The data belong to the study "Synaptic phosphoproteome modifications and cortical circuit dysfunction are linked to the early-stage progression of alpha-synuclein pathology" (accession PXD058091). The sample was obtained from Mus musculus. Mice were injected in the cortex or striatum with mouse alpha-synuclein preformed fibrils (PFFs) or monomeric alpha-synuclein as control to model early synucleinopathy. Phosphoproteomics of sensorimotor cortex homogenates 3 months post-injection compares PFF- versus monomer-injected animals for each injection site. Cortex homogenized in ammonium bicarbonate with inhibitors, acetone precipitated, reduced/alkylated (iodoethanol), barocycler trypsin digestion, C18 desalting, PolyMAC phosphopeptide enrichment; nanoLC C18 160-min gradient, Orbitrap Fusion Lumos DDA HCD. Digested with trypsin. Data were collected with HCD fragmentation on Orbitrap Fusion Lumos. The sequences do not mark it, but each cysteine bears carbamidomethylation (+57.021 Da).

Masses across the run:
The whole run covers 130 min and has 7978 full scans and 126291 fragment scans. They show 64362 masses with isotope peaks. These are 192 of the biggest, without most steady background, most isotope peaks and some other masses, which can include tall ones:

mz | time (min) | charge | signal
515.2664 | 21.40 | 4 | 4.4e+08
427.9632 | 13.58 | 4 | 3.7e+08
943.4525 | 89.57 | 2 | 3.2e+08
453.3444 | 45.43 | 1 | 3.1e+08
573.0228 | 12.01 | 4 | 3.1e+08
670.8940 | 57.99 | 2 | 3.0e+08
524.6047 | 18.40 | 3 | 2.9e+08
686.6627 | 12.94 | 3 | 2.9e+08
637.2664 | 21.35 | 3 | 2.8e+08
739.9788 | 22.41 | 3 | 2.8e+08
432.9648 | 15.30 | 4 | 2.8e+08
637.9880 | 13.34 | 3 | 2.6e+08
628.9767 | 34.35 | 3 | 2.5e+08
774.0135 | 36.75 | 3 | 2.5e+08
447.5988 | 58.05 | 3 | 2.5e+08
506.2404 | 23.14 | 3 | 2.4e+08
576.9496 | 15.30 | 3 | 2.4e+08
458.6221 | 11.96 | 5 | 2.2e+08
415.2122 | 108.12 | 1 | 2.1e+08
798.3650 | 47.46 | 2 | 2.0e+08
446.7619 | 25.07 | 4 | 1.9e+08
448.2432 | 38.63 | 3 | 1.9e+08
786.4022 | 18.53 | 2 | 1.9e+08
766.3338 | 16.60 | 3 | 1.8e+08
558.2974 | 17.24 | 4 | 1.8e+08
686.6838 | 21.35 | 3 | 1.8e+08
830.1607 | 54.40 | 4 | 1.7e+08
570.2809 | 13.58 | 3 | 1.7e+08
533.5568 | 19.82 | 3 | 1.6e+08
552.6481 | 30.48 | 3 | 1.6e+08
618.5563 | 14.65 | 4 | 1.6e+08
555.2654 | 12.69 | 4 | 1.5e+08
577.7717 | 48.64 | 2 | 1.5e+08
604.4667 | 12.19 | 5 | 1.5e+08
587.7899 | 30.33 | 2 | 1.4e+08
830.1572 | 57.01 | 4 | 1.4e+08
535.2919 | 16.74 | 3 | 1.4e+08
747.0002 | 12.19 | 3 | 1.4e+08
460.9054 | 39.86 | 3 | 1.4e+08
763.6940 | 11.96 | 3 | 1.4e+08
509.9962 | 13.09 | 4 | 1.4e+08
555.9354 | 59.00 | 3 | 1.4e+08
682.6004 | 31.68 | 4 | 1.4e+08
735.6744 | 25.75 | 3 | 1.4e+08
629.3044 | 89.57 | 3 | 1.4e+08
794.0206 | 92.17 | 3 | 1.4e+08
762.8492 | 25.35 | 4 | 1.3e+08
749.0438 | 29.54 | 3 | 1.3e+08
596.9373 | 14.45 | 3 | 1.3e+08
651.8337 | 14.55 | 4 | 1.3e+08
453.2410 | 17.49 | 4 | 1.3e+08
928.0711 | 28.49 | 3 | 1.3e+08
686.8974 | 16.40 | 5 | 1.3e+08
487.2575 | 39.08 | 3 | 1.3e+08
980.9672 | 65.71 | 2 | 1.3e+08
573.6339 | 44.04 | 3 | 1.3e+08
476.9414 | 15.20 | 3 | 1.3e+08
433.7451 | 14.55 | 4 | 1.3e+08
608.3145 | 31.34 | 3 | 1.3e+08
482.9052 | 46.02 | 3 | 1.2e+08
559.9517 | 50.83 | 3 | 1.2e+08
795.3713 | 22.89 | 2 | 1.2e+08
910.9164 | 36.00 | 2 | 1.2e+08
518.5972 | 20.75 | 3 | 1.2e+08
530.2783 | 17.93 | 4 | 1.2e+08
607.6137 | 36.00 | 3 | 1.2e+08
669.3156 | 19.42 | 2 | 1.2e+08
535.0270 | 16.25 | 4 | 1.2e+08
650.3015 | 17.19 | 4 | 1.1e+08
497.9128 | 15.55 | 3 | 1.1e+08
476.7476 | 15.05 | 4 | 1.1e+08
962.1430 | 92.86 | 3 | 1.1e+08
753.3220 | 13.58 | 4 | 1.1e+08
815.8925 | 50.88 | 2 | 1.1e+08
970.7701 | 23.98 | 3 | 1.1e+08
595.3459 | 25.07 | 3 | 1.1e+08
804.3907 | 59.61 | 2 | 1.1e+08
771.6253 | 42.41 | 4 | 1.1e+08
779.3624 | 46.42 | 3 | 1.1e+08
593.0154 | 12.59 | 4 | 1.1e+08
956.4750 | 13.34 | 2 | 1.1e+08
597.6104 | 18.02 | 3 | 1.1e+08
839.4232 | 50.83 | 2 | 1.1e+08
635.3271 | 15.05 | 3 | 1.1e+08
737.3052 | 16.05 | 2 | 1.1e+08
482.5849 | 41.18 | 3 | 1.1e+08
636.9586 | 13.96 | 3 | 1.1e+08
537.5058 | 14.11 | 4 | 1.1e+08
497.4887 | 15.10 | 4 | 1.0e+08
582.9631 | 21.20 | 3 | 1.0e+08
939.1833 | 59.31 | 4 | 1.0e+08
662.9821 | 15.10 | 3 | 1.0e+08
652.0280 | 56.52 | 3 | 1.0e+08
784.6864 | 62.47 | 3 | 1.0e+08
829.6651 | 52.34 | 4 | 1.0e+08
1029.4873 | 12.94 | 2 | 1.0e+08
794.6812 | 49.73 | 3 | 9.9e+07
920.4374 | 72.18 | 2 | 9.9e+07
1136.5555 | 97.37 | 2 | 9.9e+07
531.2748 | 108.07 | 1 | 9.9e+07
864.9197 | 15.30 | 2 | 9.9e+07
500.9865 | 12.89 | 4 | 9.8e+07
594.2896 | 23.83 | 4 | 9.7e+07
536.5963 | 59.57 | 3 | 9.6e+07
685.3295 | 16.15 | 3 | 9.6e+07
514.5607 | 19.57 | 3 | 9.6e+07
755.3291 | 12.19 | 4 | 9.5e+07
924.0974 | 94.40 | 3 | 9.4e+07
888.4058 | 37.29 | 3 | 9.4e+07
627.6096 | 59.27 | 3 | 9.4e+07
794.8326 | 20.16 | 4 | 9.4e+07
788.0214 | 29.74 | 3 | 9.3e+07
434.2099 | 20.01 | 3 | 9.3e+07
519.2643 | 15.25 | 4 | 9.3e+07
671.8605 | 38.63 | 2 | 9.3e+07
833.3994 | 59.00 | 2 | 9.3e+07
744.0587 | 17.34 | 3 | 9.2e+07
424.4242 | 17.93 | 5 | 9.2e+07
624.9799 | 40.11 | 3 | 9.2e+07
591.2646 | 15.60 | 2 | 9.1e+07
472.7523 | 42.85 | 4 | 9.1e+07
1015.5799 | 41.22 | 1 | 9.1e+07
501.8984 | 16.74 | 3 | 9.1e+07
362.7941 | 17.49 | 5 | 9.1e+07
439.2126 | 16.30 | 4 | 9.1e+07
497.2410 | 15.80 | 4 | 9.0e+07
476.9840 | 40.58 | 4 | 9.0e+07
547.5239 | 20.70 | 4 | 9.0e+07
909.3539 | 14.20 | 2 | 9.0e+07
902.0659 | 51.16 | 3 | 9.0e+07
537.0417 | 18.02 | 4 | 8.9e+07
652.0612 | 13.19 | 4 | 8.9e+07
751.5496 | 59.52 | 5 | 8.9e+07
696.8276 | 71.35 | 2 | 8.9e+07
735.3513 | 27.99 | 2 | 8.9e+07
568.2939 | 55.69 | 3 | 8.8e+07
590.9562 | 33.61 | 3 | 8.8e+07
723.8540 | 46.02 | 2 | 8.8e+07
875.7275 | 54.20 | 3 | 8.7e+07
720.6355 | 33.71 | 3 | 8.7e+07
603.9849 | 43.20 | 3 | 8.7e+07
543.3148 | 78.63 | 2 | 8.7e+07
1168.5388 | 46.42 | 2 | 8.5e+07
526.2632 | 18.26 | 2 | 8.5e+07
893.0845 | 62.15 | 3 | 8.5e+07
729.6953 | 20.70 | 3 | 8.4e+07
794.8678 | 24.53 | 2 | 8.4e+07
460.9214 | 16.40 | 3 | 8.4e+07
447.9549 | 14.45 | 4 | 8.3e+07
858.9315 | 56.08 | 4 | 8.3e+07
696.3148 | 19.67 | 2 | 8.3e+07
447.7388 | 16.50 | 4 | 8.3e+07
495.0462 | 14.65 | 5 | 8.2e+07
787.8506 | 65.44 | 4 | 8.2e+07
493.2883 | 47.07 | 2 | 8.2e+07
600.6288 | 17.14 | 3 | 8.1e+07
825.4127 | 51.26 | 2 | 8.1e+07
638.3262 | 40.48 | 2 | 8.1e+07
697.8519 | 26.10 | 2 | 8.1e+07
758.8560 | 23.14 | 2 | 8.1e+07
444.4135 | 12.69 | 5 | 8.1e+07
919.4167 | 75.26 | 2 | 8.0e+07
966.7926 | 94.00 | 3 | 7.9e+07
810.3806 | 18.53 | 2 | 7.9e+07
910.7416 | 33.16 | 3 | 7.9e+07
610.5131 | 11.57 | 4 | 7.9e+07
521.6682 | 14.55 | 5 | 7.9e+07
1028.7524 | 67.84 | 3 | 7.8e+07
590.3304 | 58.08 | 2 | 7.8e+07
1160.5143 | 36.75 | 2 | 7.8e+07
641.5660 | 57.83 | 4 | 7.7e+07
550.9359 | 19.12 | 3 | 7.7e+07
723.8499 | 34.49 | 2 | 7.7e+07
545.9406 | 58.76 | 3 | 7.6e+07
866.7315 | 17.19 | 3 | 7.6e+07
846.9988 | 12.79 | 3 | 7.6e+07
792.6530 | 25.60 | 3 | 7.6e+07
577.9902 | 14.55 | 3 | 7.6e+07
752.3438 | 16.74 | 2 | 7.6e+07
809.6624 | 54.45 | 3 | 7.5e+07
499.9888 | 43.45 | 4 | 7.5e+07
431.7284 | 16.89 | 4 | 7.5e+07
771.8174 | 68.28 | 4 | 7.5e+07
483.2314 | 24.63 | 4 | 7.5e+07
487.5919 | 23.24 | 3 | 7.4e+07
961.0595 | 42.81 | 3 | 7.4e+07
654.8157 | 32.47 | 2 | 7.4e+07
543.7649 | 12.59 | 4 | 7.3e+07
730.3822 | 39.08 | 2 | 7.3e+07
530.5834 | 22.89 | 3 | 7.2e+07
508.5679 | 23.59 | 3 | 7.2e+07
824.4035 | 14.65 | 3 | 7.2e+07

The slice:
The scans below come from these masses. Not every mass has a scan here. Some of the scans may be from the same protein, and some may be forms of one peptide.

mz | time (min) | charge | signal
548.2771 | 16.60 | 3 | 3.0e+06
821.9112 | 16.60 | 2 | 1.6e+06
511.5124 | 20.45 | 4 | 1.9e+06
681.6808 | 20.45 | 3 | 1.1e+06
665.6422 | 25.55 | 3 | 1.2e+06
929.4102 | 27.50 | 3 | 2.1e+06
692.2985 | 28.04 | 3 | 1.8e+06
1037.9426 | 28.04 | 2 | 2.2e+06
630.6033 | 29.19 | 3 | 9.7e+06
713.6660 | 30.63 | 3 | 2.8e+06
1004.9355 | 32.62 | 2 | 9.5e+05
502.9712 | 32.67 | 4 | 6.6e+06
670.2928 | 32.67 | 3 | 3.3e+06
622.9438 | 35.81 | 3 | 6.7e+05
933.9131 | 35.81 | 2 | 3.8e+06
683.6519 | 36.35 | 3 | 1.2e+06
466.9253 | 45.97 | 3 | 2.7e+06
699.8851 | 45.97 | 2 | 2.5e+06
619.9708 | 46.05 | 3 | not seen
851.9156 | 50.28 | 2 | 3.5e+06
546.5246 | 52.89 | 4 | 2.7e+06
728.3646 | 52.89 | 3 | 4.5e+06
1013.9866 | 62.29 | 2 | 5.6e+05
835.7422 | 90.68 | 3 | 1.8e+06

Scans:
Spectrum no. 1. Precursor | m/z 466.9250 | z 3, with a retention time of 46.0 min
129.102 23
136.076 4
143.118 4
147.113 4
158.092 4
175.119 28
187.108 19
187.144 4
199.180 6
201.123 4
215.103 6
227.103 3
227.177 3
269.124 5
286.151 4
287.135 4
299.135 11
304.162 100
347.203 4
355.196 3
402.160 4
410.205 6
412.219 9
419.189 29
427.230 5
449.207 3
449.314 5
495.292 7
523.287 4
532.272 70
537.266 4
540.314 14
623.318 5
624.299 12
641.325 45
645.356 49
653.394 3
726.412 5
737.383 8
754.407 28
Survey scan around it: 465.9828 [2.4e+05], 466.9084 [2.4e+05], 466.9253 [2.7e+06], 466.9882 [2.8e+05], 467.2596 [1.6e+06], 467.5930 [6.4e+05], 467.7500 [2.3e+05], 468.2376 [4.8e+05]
Marked peaks:
175.119 → y1+
304.162 → y2+
419.189 → y3+
532.272 → y4+
645.356 → y5+
215.103 → b2+
641.325 → b6+
754.407 → b7+
158.092 → y1-NH3+
286.151 → y2-H2O+
287.135 → y2-NH3+
402.160 → y3-NH3+
623.318 → b6-H2O+
624.299 → b6-NH3+
737.383 → b7-NH3+
187.108 → a2+
726.412 → a7+
199.180 → int(IL-CO)
227.177 → int(IL)
299.135 → int(PSN)
412.219 → int(PSNI)
427.230 → int(KPSN)
Possible peptides:
1) DVKPSNILLDER	confident, 99%
Source protein: Dual specificity mitogen-activated protein kinase kinase 7 (Map2k7, Q8CE90)

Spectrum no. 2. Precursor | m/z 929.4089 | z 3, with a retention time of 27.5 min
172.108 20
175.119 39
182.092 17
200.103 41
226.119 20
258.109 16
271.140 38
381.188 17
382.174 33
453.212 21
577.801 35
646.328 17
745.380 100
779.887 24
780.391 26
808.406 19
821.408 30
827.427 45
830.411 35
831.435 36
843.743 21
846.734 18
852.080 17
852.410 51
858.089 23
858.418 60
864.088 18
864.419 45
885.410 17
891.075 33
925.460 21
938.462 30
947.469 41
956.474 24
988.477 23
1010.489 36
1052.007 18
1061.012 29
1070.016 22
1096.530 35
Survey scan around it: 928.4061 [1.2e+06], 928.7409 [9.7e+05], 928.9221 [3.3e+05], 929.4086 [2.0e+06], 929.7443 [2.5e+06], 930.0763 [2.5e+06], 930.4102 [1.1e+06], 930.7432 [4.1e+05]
Marked peaks:
175.119 → y1+
827.427 → y7+
577.801 → y11++
646.328 → y12++
745.380 → y14++
200.103 → b2+
271.140 → b3+
779.887 → y15-H3PO4++
830.411 → y16-H3PO4++
947.469 → y18-H3PO4++
182.092 → b2-H2O+
381.188 → b4-H2O+
382.174 → b4-NH3+
453.212 → b5-NH3+
172.108 → a2+
780.391 → y15-H3PO4++ isotope
Possible peptides:
1) QAAQATGS[Phospho]PHTS[Phospho]PTHGGGRPMPMPVR	leaning, 80%
2) QAAQAT[Phospho]GSPHTS[Phospho]PTHGGGRPMPMPVR	doubtful, 10%
Source protein: Dystrobrevin (Dtnb, G3UXK0)

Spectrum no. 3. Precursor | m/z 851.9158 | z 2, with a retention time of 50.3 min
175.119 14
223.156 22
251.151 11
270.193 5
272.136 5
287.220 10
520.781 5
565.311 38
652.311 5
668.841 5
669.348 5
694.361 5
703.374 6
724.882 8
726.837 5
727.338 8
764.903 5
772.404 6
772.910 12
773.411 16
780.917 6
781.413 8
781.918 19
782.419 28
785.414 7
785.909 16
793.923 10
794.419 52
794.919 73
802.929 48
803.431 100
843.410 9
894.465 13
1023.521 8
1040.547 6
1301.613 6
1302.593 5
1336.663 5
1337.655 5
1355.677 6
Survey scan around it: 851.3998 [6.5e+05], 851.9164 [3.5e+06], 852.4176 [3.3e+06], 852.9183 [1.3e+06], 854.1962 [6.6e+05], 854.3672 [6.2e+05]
Marked peaks:
175.119 → y1+
565.311 → y4+
894.465 → y7+
270.193 → b2+
272.136 → y2-NH3+
724.882 → y12-H3PO4++
1040.547 → b9-H3PO4+
520.781 → b9-H3PO4++
802.929 → prec-H3PO4++
843.410 → prec-NH3++
Possible peptides:
1) RLS[Phospho]RTDLTDYLNR	tentative, 50%
2) RLSRT[Phospho]DLTDYLNR	tentative, 50%
Source protein: Cytochrome b-c1 complex subunit 1, mitochondrial (Uqcrc1, Q9CZ13)

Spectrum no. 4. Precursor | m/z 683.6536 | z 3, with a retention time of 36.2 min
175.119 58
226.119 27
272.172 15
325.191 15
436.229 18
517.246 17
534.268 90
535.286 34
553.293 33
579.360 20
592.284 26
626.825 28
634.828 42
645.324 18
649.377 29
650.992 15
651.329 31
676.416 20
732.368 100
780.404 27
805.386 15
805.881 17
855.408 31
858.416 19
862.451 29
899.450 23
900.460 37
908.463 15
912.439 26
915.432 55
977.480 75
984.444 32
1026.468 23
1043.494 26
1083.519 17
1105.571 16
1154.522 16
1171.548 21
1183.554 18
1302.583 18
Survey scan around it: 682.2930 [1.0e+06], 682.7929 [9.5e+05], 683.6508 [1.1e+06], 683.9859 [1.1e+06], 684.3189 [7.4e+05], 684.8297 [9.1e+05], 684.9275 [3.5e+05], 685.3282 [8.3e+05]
Marked peaks:
175.119 → y1+
534.268 → y4+
732.368 → y6+
649.377 → b6+
325.191 → b6++
780.404 → b7+
908.463 → b8+
517.246 → y4-NH3+
858.416 → y8-H3PO4+
915.432 → y9-H3PO4+
1043.494 → y10-H3PO4+
1171.548 → y11-H3PO4+
1302.583 → y12-H3PO4+
805.386 → y15-H3PO4++
226.119 → b2-NH3+
650.992 → prec-H3PO4+++
651.329 → prec-H3PO4+++ isotope
805.881 → y15-H3PO4++ isotope
Possible peptides:
1) KNVLGHMQQGGS[Phospho]PTPFDR	confident, 98%
Source protein: ATP-dependent 6-phosphofructokinase, muscle type (Pfkm, P47857)
Probably mixed in: DFKDNNVVFNR, 2+, precursor 684.34. Ions: y3+ 436.229, y7+ 862.451, y8+ 977.480, y9+ 1105.571

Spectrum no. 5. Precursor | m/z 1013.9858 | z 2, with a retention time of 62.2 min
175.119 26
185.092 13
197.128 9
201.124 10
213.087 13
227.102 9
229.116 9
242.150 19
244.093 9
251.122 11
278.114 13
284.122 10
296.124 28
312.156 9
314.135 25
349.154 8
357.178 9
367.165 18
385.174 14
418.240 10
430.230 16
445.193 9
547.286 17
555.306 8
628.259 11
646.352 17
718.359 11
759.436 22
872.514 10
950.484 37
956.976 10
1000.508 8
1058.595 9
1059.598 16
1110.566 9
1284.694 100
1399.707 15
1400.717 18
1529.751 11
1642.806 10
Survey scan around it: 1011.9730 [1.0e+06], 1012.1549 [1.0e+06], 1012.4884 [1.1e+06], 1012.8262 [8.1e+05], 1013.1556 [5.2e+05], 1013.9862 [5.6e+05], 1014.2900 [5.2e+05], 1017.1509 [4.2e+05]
Marked peaks:
175.119 → y1+
418.240 → y3+
547.286 → y4+
646.352 → y5+
759.436 → y6+
872.514 → y7+
1058.595 → y8+
1284.694 → y10+
1642.806 → y13+
213.087 → b2+
314.135 → b3+
385.174 → b4+
628.259 → b6+
296.124 → b3-H2O+
367.165 → b4-H2O+
185.092 → a2+
357.178 → a4+
201.124 → int(VE-CO)
227.102 → int(PE)
229.116 → int(VE)
244.093 → int(NE)
Possible peptides:
1) DPTANEDPEWILVEKDR	fairly confident, 90%
Source protein: Reticulocalbin-2 (Rcn2, Q8BP92)

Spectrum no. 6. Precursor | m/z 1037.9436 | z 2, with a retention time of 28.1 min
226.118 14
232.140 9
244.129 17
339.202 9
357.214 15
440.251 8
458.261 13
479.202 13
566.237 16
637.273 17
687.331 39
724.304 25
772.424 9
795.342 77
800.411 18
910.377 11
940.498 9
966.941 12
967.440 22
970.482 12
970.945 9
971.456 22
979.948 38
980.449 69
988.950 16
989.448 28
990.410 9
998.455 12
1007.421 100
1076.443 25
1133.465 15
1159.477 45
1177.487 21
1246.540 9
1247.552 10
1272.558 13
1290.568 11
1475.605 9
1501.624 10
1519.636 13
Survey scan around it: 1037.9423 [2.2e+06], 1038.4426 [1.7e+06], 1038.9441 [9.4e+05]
Marked peaks:
232.140 → y2+
479.202 → y4+
566.237 → y5+
637.273 → y6+
724.304 → y7+
795.342 → y8+
910.377 → y9+
1007.421 → y10+
244.129 → b2+
357.214 → b3+
458.261 → b4+
687.331 → b7+
800.411 → b8+
1076.443 → y11-H3PO4+
1177.487 → y12-H3PO4+
1290.568 → y13-H3PO4+
1519.636 → y16-H3PO4+
226.118 → b2-H2O+
339.202 → b3-H2O+
440.251 → b4-H2O+
970.482 → b10-H3PO4+
772.424 → a8+
988.950 → prec-H3PO4++
989.448 → prec-H3PO4++ isotope
Possible peptides:
1) KDLTGGDLTS[Phospho]PDASASSCGR	confident, 98%
Source protein: Neurabin-1 (Ppp1r9a, Q7TN74)

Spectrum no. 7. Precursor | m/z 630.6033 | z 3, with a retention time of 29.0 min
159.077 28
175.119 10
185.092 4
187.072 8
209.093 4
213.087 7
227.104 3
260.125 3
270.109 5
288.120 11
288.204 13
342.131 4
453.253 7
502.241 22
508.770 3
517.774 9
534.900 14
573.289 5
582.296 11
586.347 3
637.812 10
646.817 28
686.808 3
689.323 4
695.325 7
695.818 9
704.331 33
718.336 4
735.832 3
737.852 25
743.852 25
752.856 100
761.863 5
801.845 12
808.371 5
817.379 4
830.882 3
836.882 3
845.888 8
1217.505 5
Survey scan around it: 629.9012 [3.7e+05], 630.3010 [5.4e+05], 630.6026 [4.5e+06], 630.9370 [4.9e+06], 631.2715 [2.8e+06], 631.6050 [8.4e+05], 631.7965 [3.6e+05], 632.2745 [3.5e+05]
Marked peaks:
175.119 → y1+
288.204 → y2+
502.241 → y8++
801.845 → y13++
534.900 → y13+++
159.077 → b2+
288.120 → b3+
453.253 → y8-H3PO4++
517.774 → y9-H3PO4++
582.296 → y10-H3PO4++
646.817 → y11-H3PO4++
704.331 → y12-H3PO4++
752.856 → y13-H3PO4++
817.379 → y14-H3PO4++
845.888 → y15-H3PO4++
270.109 → b3-H2O+
260.125 → a3+
185.092 → int(PD-CO)
187.072 → int(GE)
209.093 → int(EP-H2O)
213.087 → int(PD)
227.104 → int(EP)
342.131 → int(EPD)
Possible peptides:
1) TGEPDEEEGTFRSS[Phospho]IR	tentative, 50%
2) TGEPDEEEGT[Phospho]FRSSIR	doubtful, 25%
3) TGEPDEEEGTFRS[Phospho]SIR	doubtful, 25%
Source protein: Phospholemman (Fxyd1, Q9Z239)

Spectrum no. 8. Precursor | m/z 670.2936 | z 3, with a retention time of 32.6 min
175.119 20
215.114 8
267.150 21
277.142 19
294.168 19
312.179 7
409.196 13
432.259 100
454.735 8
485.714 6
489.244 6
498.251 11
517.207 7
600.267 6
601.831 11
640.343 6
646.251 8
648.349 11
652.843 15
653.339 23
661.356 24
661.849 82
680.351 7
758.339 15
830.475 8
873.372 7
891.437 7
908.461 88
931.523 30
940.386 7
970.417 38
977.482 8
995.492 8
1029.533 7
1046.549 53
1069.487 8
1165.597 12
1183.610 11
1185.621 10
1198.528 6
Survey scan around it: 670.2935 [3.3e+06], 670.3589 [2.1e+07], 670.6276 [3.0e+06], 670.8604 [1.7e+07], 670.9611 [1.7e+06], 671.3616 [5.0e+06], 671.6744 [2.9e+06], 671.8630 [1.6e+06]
Marked peaks:
175.119 → y1+
312.179 → y2+
600.267 → y4+
758.339 → y6+
873.372 → y7+
970.417 → y8+
485.714 → y8++
1069.487 → y9+
1198.528 → y10+
940.386 → b7+
294.168 → y2-H2O+
267.150 → a2+
Possible peptides:
1) FFESYHEVPDGTQCHR	confident, 99%
Source protein: NADH dehydrogenase [ubiquinone] 1 alpha subcomplex subunit 11 (Ndufa11, Q9D8B4)

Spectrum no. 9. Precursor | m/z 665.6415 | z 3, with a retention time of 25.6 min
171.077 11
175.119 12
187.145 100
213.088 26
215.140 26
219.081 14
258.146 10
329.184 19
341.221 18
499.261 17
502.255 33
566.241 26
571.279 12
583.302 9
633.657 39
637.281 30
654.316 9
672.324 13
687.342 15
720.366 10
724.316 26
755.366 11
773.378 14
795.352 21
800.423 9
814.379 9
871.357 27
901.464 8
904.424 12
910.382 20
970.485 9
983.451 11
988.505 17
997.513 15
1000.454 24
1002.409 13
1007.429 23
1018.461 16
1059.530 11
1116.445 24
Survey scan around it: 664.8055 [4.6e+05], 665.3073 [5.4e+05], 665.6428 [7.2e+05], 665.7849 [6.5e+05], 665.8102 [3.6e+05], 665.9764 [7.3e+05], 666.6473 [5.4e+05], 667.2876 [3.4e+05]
Compared with scan 6, the neutral mass is about 79.97 Da lighter. The peaks in common include scan 6's b7+, b8+, y5+, y6+, y7+, y8+, y9+ and y10+.
Marked peaks:
175.119 → y1+
566.241 → y5+
637.281 → y6+
724.316 → y7+
795.352 → y8+
910.382 → y9+
1007.429 → y10+
258.146 → b5++
687.342 → b7+
800.423 → b8+
901.464 → b9+
988.505 → b10+
970.485 → b10-H2O+
329.184 → int(LTGG)
Possible peptides:
1) KDLTGGDLTSPDASASSCGR	confident, 99%
Source protein: Neurabin-1 (Ppp1r9a, Q7TN74)

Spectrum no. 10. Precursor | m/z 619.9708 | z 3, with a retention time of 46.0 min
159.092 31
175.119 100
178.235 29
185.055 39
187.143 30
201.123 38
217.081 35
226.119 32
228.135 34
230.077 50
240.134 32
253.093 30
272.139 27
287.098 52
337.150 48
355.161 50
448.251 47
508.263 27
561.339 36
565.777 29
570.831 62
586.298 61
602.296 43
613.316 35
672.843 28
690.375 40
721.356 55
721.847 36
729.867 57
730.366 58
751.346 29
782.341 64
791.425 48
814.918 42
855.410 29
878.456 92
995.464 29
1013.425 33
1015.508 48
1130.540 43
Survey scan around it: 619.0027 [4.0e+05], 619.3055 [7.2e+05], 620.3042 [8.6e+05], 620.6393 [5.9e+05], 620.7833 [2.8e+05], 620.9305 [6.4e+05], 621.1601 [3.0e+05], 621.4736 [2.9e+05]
Marked peaks:
175.119 → y1+
448.251 → y4+
561.339 → y5+
690.375 → y6+
791.425 → y7+
878.456 → y8+
1015.508 → y9+
508.263 → y9++
1130.540 → y10+
565.777 → y10++
672.843 → y12++
729.867 → y13++
814.918 → y15++
230.077 → b2+
287.098 → b3+
613.316 → y11-H2O++
721.356 → y13-NH3++
201.123 → int(IS)
228.135 → int(LN)
253.093 → int(DH)
730.366 → y13++ isotope
Possible peptides:
1) DNGLNTLDHSTEISVSR	confident, 99%
Source protein: Dystrobrevin (Dtnb, G3UXK0)

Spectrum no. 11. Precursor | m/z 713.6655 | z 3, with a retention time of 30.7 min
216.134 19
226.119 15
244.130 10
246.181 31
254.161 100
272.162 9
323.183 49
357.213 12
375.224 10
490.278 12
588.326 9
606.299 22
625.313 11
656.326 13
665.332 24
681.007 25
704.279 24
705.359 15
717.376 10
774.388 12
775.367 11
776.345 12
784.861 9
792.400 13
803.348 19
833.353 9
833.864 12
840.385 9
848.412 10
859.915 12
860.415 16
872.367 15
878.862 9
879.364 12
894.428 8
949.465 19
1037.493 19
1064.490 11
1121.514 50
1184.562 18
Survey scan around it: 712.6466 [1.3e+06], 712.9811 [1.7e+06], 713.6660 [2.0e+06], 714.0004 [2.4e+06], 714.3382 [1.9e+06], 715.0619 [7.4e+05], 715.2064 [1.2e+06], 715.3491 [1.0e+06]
Marked peaks:
246.181 → y2+
375.224 → y3+
588.326 → y5+
717.376 → y6+
848.412 → y7+
949.465 → y8+
1064.490 → y9+
1121.514 → y10+
625.313 → y11++
859.915 → y16++
254.161 → b2+
704.279 → b6+
803.348 → b7+
833.353 → b15++
357.213 → y3-H2O+
894.428 → y17-H3PO4++
323.183 → b3-H3PO4+
606.299 → b6-H3PO4+
705.359 → b7-H3PO4+
792.400 → b8-H3PO4+
872.367 → b8-H2O+
681.007 → prec-H3PO4+++
216.134 → int(SK)
860.415 → y16++ isotope
Possible peptides:
1) RPS[Phospho]PGEVSKGDTMENVEVK	confident, 99%
Source protein: Neurabin-1 (Ppp1r9a, Q7TN74)

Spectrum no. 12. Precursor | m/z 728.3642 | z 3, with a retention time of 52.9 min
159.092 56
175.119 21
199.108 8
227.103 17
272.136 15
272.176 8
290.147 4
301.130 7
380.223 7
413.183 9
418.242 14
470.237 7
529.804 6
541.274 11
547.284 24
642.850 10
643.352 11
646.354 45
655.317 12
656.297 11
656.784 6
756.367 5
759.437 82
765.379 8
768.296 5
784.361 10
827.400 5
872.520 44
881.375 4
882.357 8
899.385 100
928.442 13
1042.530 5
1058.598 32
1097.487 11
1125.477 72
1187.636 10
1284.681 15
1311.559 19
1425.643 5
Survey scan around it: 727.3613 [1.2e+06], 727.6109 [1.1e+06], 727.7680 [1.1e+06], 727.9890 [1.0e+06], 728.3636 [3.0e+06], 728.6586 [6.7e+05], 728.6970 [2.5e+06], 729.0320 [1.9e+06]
Relative to scan 5, the neutral mass is about 156.11 Da heavier. The peaks in common include scan 5's y1+, y3+, y4+, y5+, y6+, y7+ and y8+. Shifted by that mass: that scan's b3+ to 470.237 (b4+ here), b4+ to 541.274 (b5+ here), b6+ to 784.361 (b7+ here).
Marked peaks:
175.119 → y1+
290.147 → y2+
418.242 → y3+
547.284 → y4+
646.354 → y5+
759.437 → y6+
380.223 → y6++
872.520 → y7+
1058.598 → y8+
529.804 → y8++
1187.636 → y9+
642.850 → y10++
272.136 → b2+
470.237 → b4+
541.274 → b5+
655.317 → b6+
784.361 → b7+
899.385 → b8+
1125.477 → b10+
1311.559 → b11+
756.367 → y12-NH3++
881.375 → b8-H2O+
882.357 → b8-NH3+
1097.487 → a10+
199.108 → int(PT)
227.103 → int(PE)
413.183 → int(PEW)
159.092 → immonium W
643.352 → y10++ isotope
Possible peptides:
1) RDPTANEDPEWILVEKDR	confident, 99%
Source protein: Reticulocalbin-2 (Rcn2, Q8BP92)

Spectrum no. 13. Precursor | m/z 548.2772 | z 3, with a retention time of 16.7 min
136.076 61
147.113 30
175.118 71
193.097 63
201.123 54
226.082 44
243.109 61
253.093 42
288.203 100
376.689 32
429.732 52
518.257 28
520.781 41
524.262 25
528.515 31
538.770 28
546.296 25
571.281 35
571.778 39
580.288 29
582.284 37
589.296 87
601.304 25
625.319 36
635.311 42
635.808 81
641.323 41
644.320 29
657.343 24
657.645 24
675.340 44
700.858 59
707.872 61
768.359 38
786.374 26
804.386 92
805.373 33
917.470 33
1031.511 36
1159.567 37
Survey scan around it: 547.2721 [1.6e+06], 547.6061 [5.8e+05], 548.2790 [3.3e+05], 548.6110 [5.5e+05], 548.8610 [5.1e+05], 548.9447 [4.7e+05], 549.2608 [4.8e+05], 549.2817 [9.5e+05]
Marked peaks:
175.118 → y1+
546.296 → y4+
675.340 → y5+
804.386 → y6+
917.470 → y7+
1031.511 → y8+
1159.567 → y9+
580.288 → y9++
644.320 → y10++
700.858 → y11++
243.109 → b2+
786.374 → y6-H2O+
571.281 → y9-H2O++
571.778 → y9-NH3++
635.311 → y10-H2O++
635.808 → y10-NH3++
226.082 → b2-NH3+
Possible peptides:
1) NQLQQNIEENKER	confident, 99%
Source protein: Neurabin-1 (Ppp1r9a, Q7TN74)

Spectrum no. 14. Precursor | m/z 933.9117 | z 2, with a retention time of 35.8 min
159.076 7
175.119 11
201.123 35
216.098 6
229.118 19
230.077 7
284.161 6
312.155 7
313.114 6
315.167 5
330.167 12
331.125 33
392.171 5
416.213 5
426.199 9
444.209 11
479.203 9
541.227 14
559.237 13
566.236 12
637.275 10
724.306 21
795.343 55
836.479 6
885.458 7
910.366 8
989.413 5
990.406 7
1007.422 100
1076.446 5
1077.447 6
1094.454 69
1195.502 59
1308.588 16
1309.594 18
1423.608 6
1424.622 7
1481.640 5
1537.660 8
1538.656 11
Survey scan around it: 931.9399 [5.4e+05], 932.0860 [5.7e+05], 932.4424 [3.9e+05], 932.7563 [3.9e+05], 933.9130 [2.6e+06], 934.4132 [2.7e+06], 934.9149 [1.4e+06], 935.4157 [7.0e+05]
Against scan 9, this peptide measures about 128.09 Da lighter. Recurring here: that scan's y1+, y5+, y6+, y7+, y8+, y9+ and y10+. Shifted by that mass: that scan's b7+ to 559.237 (b6+ here).
Marked peaks:
175.119 → y1+
392.171 → y3+
479.203 → y4+
566.236 → y5+
637.275 → y6+
724.306 → y7+
795.343 → y8+
910.366 → y9+
1007.422 → y10+
1094.454 → y11+
1195.502 → y12+
1308.588 → y13+
1423.608 → y14+
1537.660 → y16+
229.118 → b2+
330.167 → b3+
444.209 → b5+
559.237 → b6+
989.413 → y10-H2O+
1076.446 → y11-H2O+
312.155 → b3-H2O+
426.199 → b5-H2O+
541.227 → b6-H2O+
201.123 → a2+
416.213 → a5+
159.076 → int(TG)
216.098 → int(TGG)
230.077 → int(GGD)
331.125 → int(TGGD)
1077.447 → y11-H2O+ isotope
1309.594 → y13+ isotope
1424.622 → y14+ isotope
1538.656 → y16+ isotope
Possible peptides:
1) DLTGGDLTSPDASASSCGR	confident, 99%
Source protein: Neurabin-1 (Ppp1r9a, Q7TN74)

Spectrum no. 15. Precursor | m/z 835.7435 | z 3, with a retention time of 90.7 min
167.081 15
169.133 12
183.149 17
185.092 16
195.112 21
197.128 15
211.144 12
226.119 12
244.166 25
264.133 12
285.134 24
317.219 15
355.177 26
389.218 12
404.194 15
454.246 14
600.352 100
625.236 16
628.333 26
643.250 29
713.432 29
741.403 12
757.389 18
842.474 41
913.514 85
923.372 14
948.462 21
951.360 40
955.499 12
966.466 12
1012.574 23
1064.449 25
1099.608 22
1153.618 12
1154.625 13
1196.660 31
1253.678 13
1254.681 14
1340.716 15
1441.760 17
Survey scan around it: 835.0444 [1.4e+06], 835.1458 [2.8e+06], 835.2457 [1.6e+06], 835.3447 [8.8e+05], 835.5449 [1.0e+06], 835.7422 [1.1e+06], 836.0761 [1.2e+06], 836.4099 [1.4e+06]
Marked peaks:
317.219 → y3+
600.352 → y5+
713.432 → y6+
842.474 → y7+
913.514 → y8+
1012.574 → y9+
1099.608 → y10+
1196.660 → y11+
1253.678 → y12+
1340.716 → y13+
1441.760 → y14+
285.134 → b2+
951.360 → b8+
1064.449 → b9+
643.250 → b6-H3PO4+
966.466 → b9-H3PO4+
167.081 → int(PS-H2O)
183.149 → int(PL-CO)
185.092 → int(PS)
211.144 → int(PL)
355.177 → int(PWA)
454.246 → int(PWAV)
1254.681 → y12+ isotope
Possible peptides:
1) FHDSSS[Phospho]PLLTSGPSVAELPWAVK	tentative, 60%
2) FHDSS[Phospho]SPLLTSGPSVAELPWAVK	doubtful, 20%
3) FHDS[Phospho]SSPLLTSGPSVAELPWAVK	doubtful, 15%
Source protein: Epidermal growth factor receptor substrate 15 (Eps15, P42567)

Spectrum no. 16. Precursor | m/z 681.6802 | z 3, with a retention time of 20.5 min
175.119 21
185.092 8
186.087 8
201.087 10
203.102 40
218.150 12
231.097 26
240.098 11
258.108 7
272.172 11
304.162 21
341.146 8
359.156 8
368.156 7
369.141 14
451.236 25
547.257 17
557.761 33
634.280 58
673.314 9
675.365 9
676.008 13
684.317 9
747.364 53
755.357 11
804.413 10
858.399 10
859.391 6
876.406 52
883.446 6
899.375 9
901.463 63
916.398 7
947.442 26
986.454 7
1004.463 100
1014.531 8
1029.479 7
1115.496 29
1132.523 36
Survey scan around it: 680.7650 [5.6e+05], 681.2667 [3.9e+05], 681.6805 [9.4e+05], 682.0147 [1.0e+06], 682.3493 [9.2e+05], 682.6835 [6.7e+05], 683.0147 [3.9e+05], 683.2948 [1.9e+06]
Marked peaks:
218.150 → y2+
675.365 → y6+
804.413 → y7+
901.463 → y8+
451.236 → y8++
916.398 → b8+
1029.479 → b9+
883.446 → y8-H2O+
899.375 → b8-NH3+
676.008 → prec-NH3+++
341.146 → int(TQE-H2O)
359.156 → int(TQE)
684.317 → int(PEKAEE)
Possible peptides:
1) QDTQEKEGILPEKAEEAK	fairly confident, 90%
Source protein: Alpha-endosulfine (Ensa, P60840)

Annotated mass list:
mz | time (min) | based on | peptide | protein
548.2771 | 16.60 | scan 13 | NQLQQNIEENKER | Ppp1r9a
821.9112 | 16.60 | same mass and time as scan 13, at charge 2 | NQLQQNIEENKER | Ppp1r9a
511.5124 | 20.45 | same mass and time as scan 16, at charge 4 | QDTQEKEGILPEKAEEAK | Ensa
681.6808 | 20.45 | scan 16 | QDTQEKEGILPEKAEEAK | Ensa
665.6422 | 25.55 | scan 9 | KDLTGGDLTSPDASASSCGR | Ppp1r9a
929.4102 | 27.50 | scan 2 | QAAQATGS[Phospho]PHTS[Phospho]PTHGGGRPMPMPVR (site uncertain) | Dtnb
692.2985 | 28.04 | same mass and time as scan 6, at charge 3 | KDLTGGDLTS[Phospho]PDASASSCGR | Ppp1r9a
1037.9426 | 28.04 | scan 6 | KDLTGGDLTS[Phospho]PDASASSCGR | Ppp1r9a
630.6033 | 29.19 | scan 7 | TGEPDEEEGTFRSS[Phospho]IR (site uncertain) | Fxyd1
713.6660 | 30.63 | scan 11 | RPS[Phospho]PGEVSKGDTMENVEVK | Ppp1r9a
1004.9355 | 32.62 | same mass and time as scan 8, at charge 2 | FFESYHEVPDGTQCHR | Ndufa11
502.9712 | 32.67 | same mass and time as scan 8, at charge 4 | FFESYHEVPDGTQCHR | Ndufa11
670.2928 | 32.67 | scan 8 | FFESYHEVPDGTQCHR | Ndufa11
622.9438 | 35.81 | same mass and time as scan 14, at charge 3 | DLTGGDLTSPDASASSCGR | Ppp1r9a
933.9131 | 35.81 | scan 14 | DLTGGDLTSPDASASSCGR | Ppp1r9a
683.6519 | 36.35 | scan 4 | KNVLGHMQQGGS[Phospho]PTPFDR | Pfkm
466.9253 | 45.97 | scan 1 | DVKPSNILLDER | Map2k7
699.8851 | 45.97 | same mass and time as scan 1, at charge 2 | DVKPSNILLDER | Map2k7
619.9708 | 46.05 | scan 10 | DNGLNTLDHSTEISVSR | Dtnb
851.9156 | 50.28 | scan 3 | RLS[Phospho]RTDLTDYLNR (site uncertain) | Uqcrc1
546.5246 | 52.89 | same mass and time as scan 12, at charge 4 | RDPTANEDPEWILVEKDR | Rcn2
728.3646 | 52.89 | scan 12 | RDPTANEDPEWILVEKDR | Rcn2
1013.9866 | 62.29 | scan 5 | DPTANEDPEWILVEKDR | Rcn2
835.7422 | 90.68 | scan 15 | FHDSSS[Phospho]PLLTSGPSVAELPWAVK (site uncertain) | Eps15

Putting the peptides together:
- Scans 2 and 10: 2 peptides of Dystrobrevin (Dtnb, G3UXK0). These scans cover residues 64-80 and 494-519 of its 566 residues.
- Scans 5 and 12: 2 peptides of Reticulocalbin-2 (Rcn2, Q8BP92). These scans cover residues 220-237 of its 320 residues.
- Scans 6, 9, 11, 13 and 14: 4 peptides of Neurabin-1 (Ppp1r9a, Q7TN74). These scans cover residues 363-382, 717-729 and 839-857 of its 1095 residues.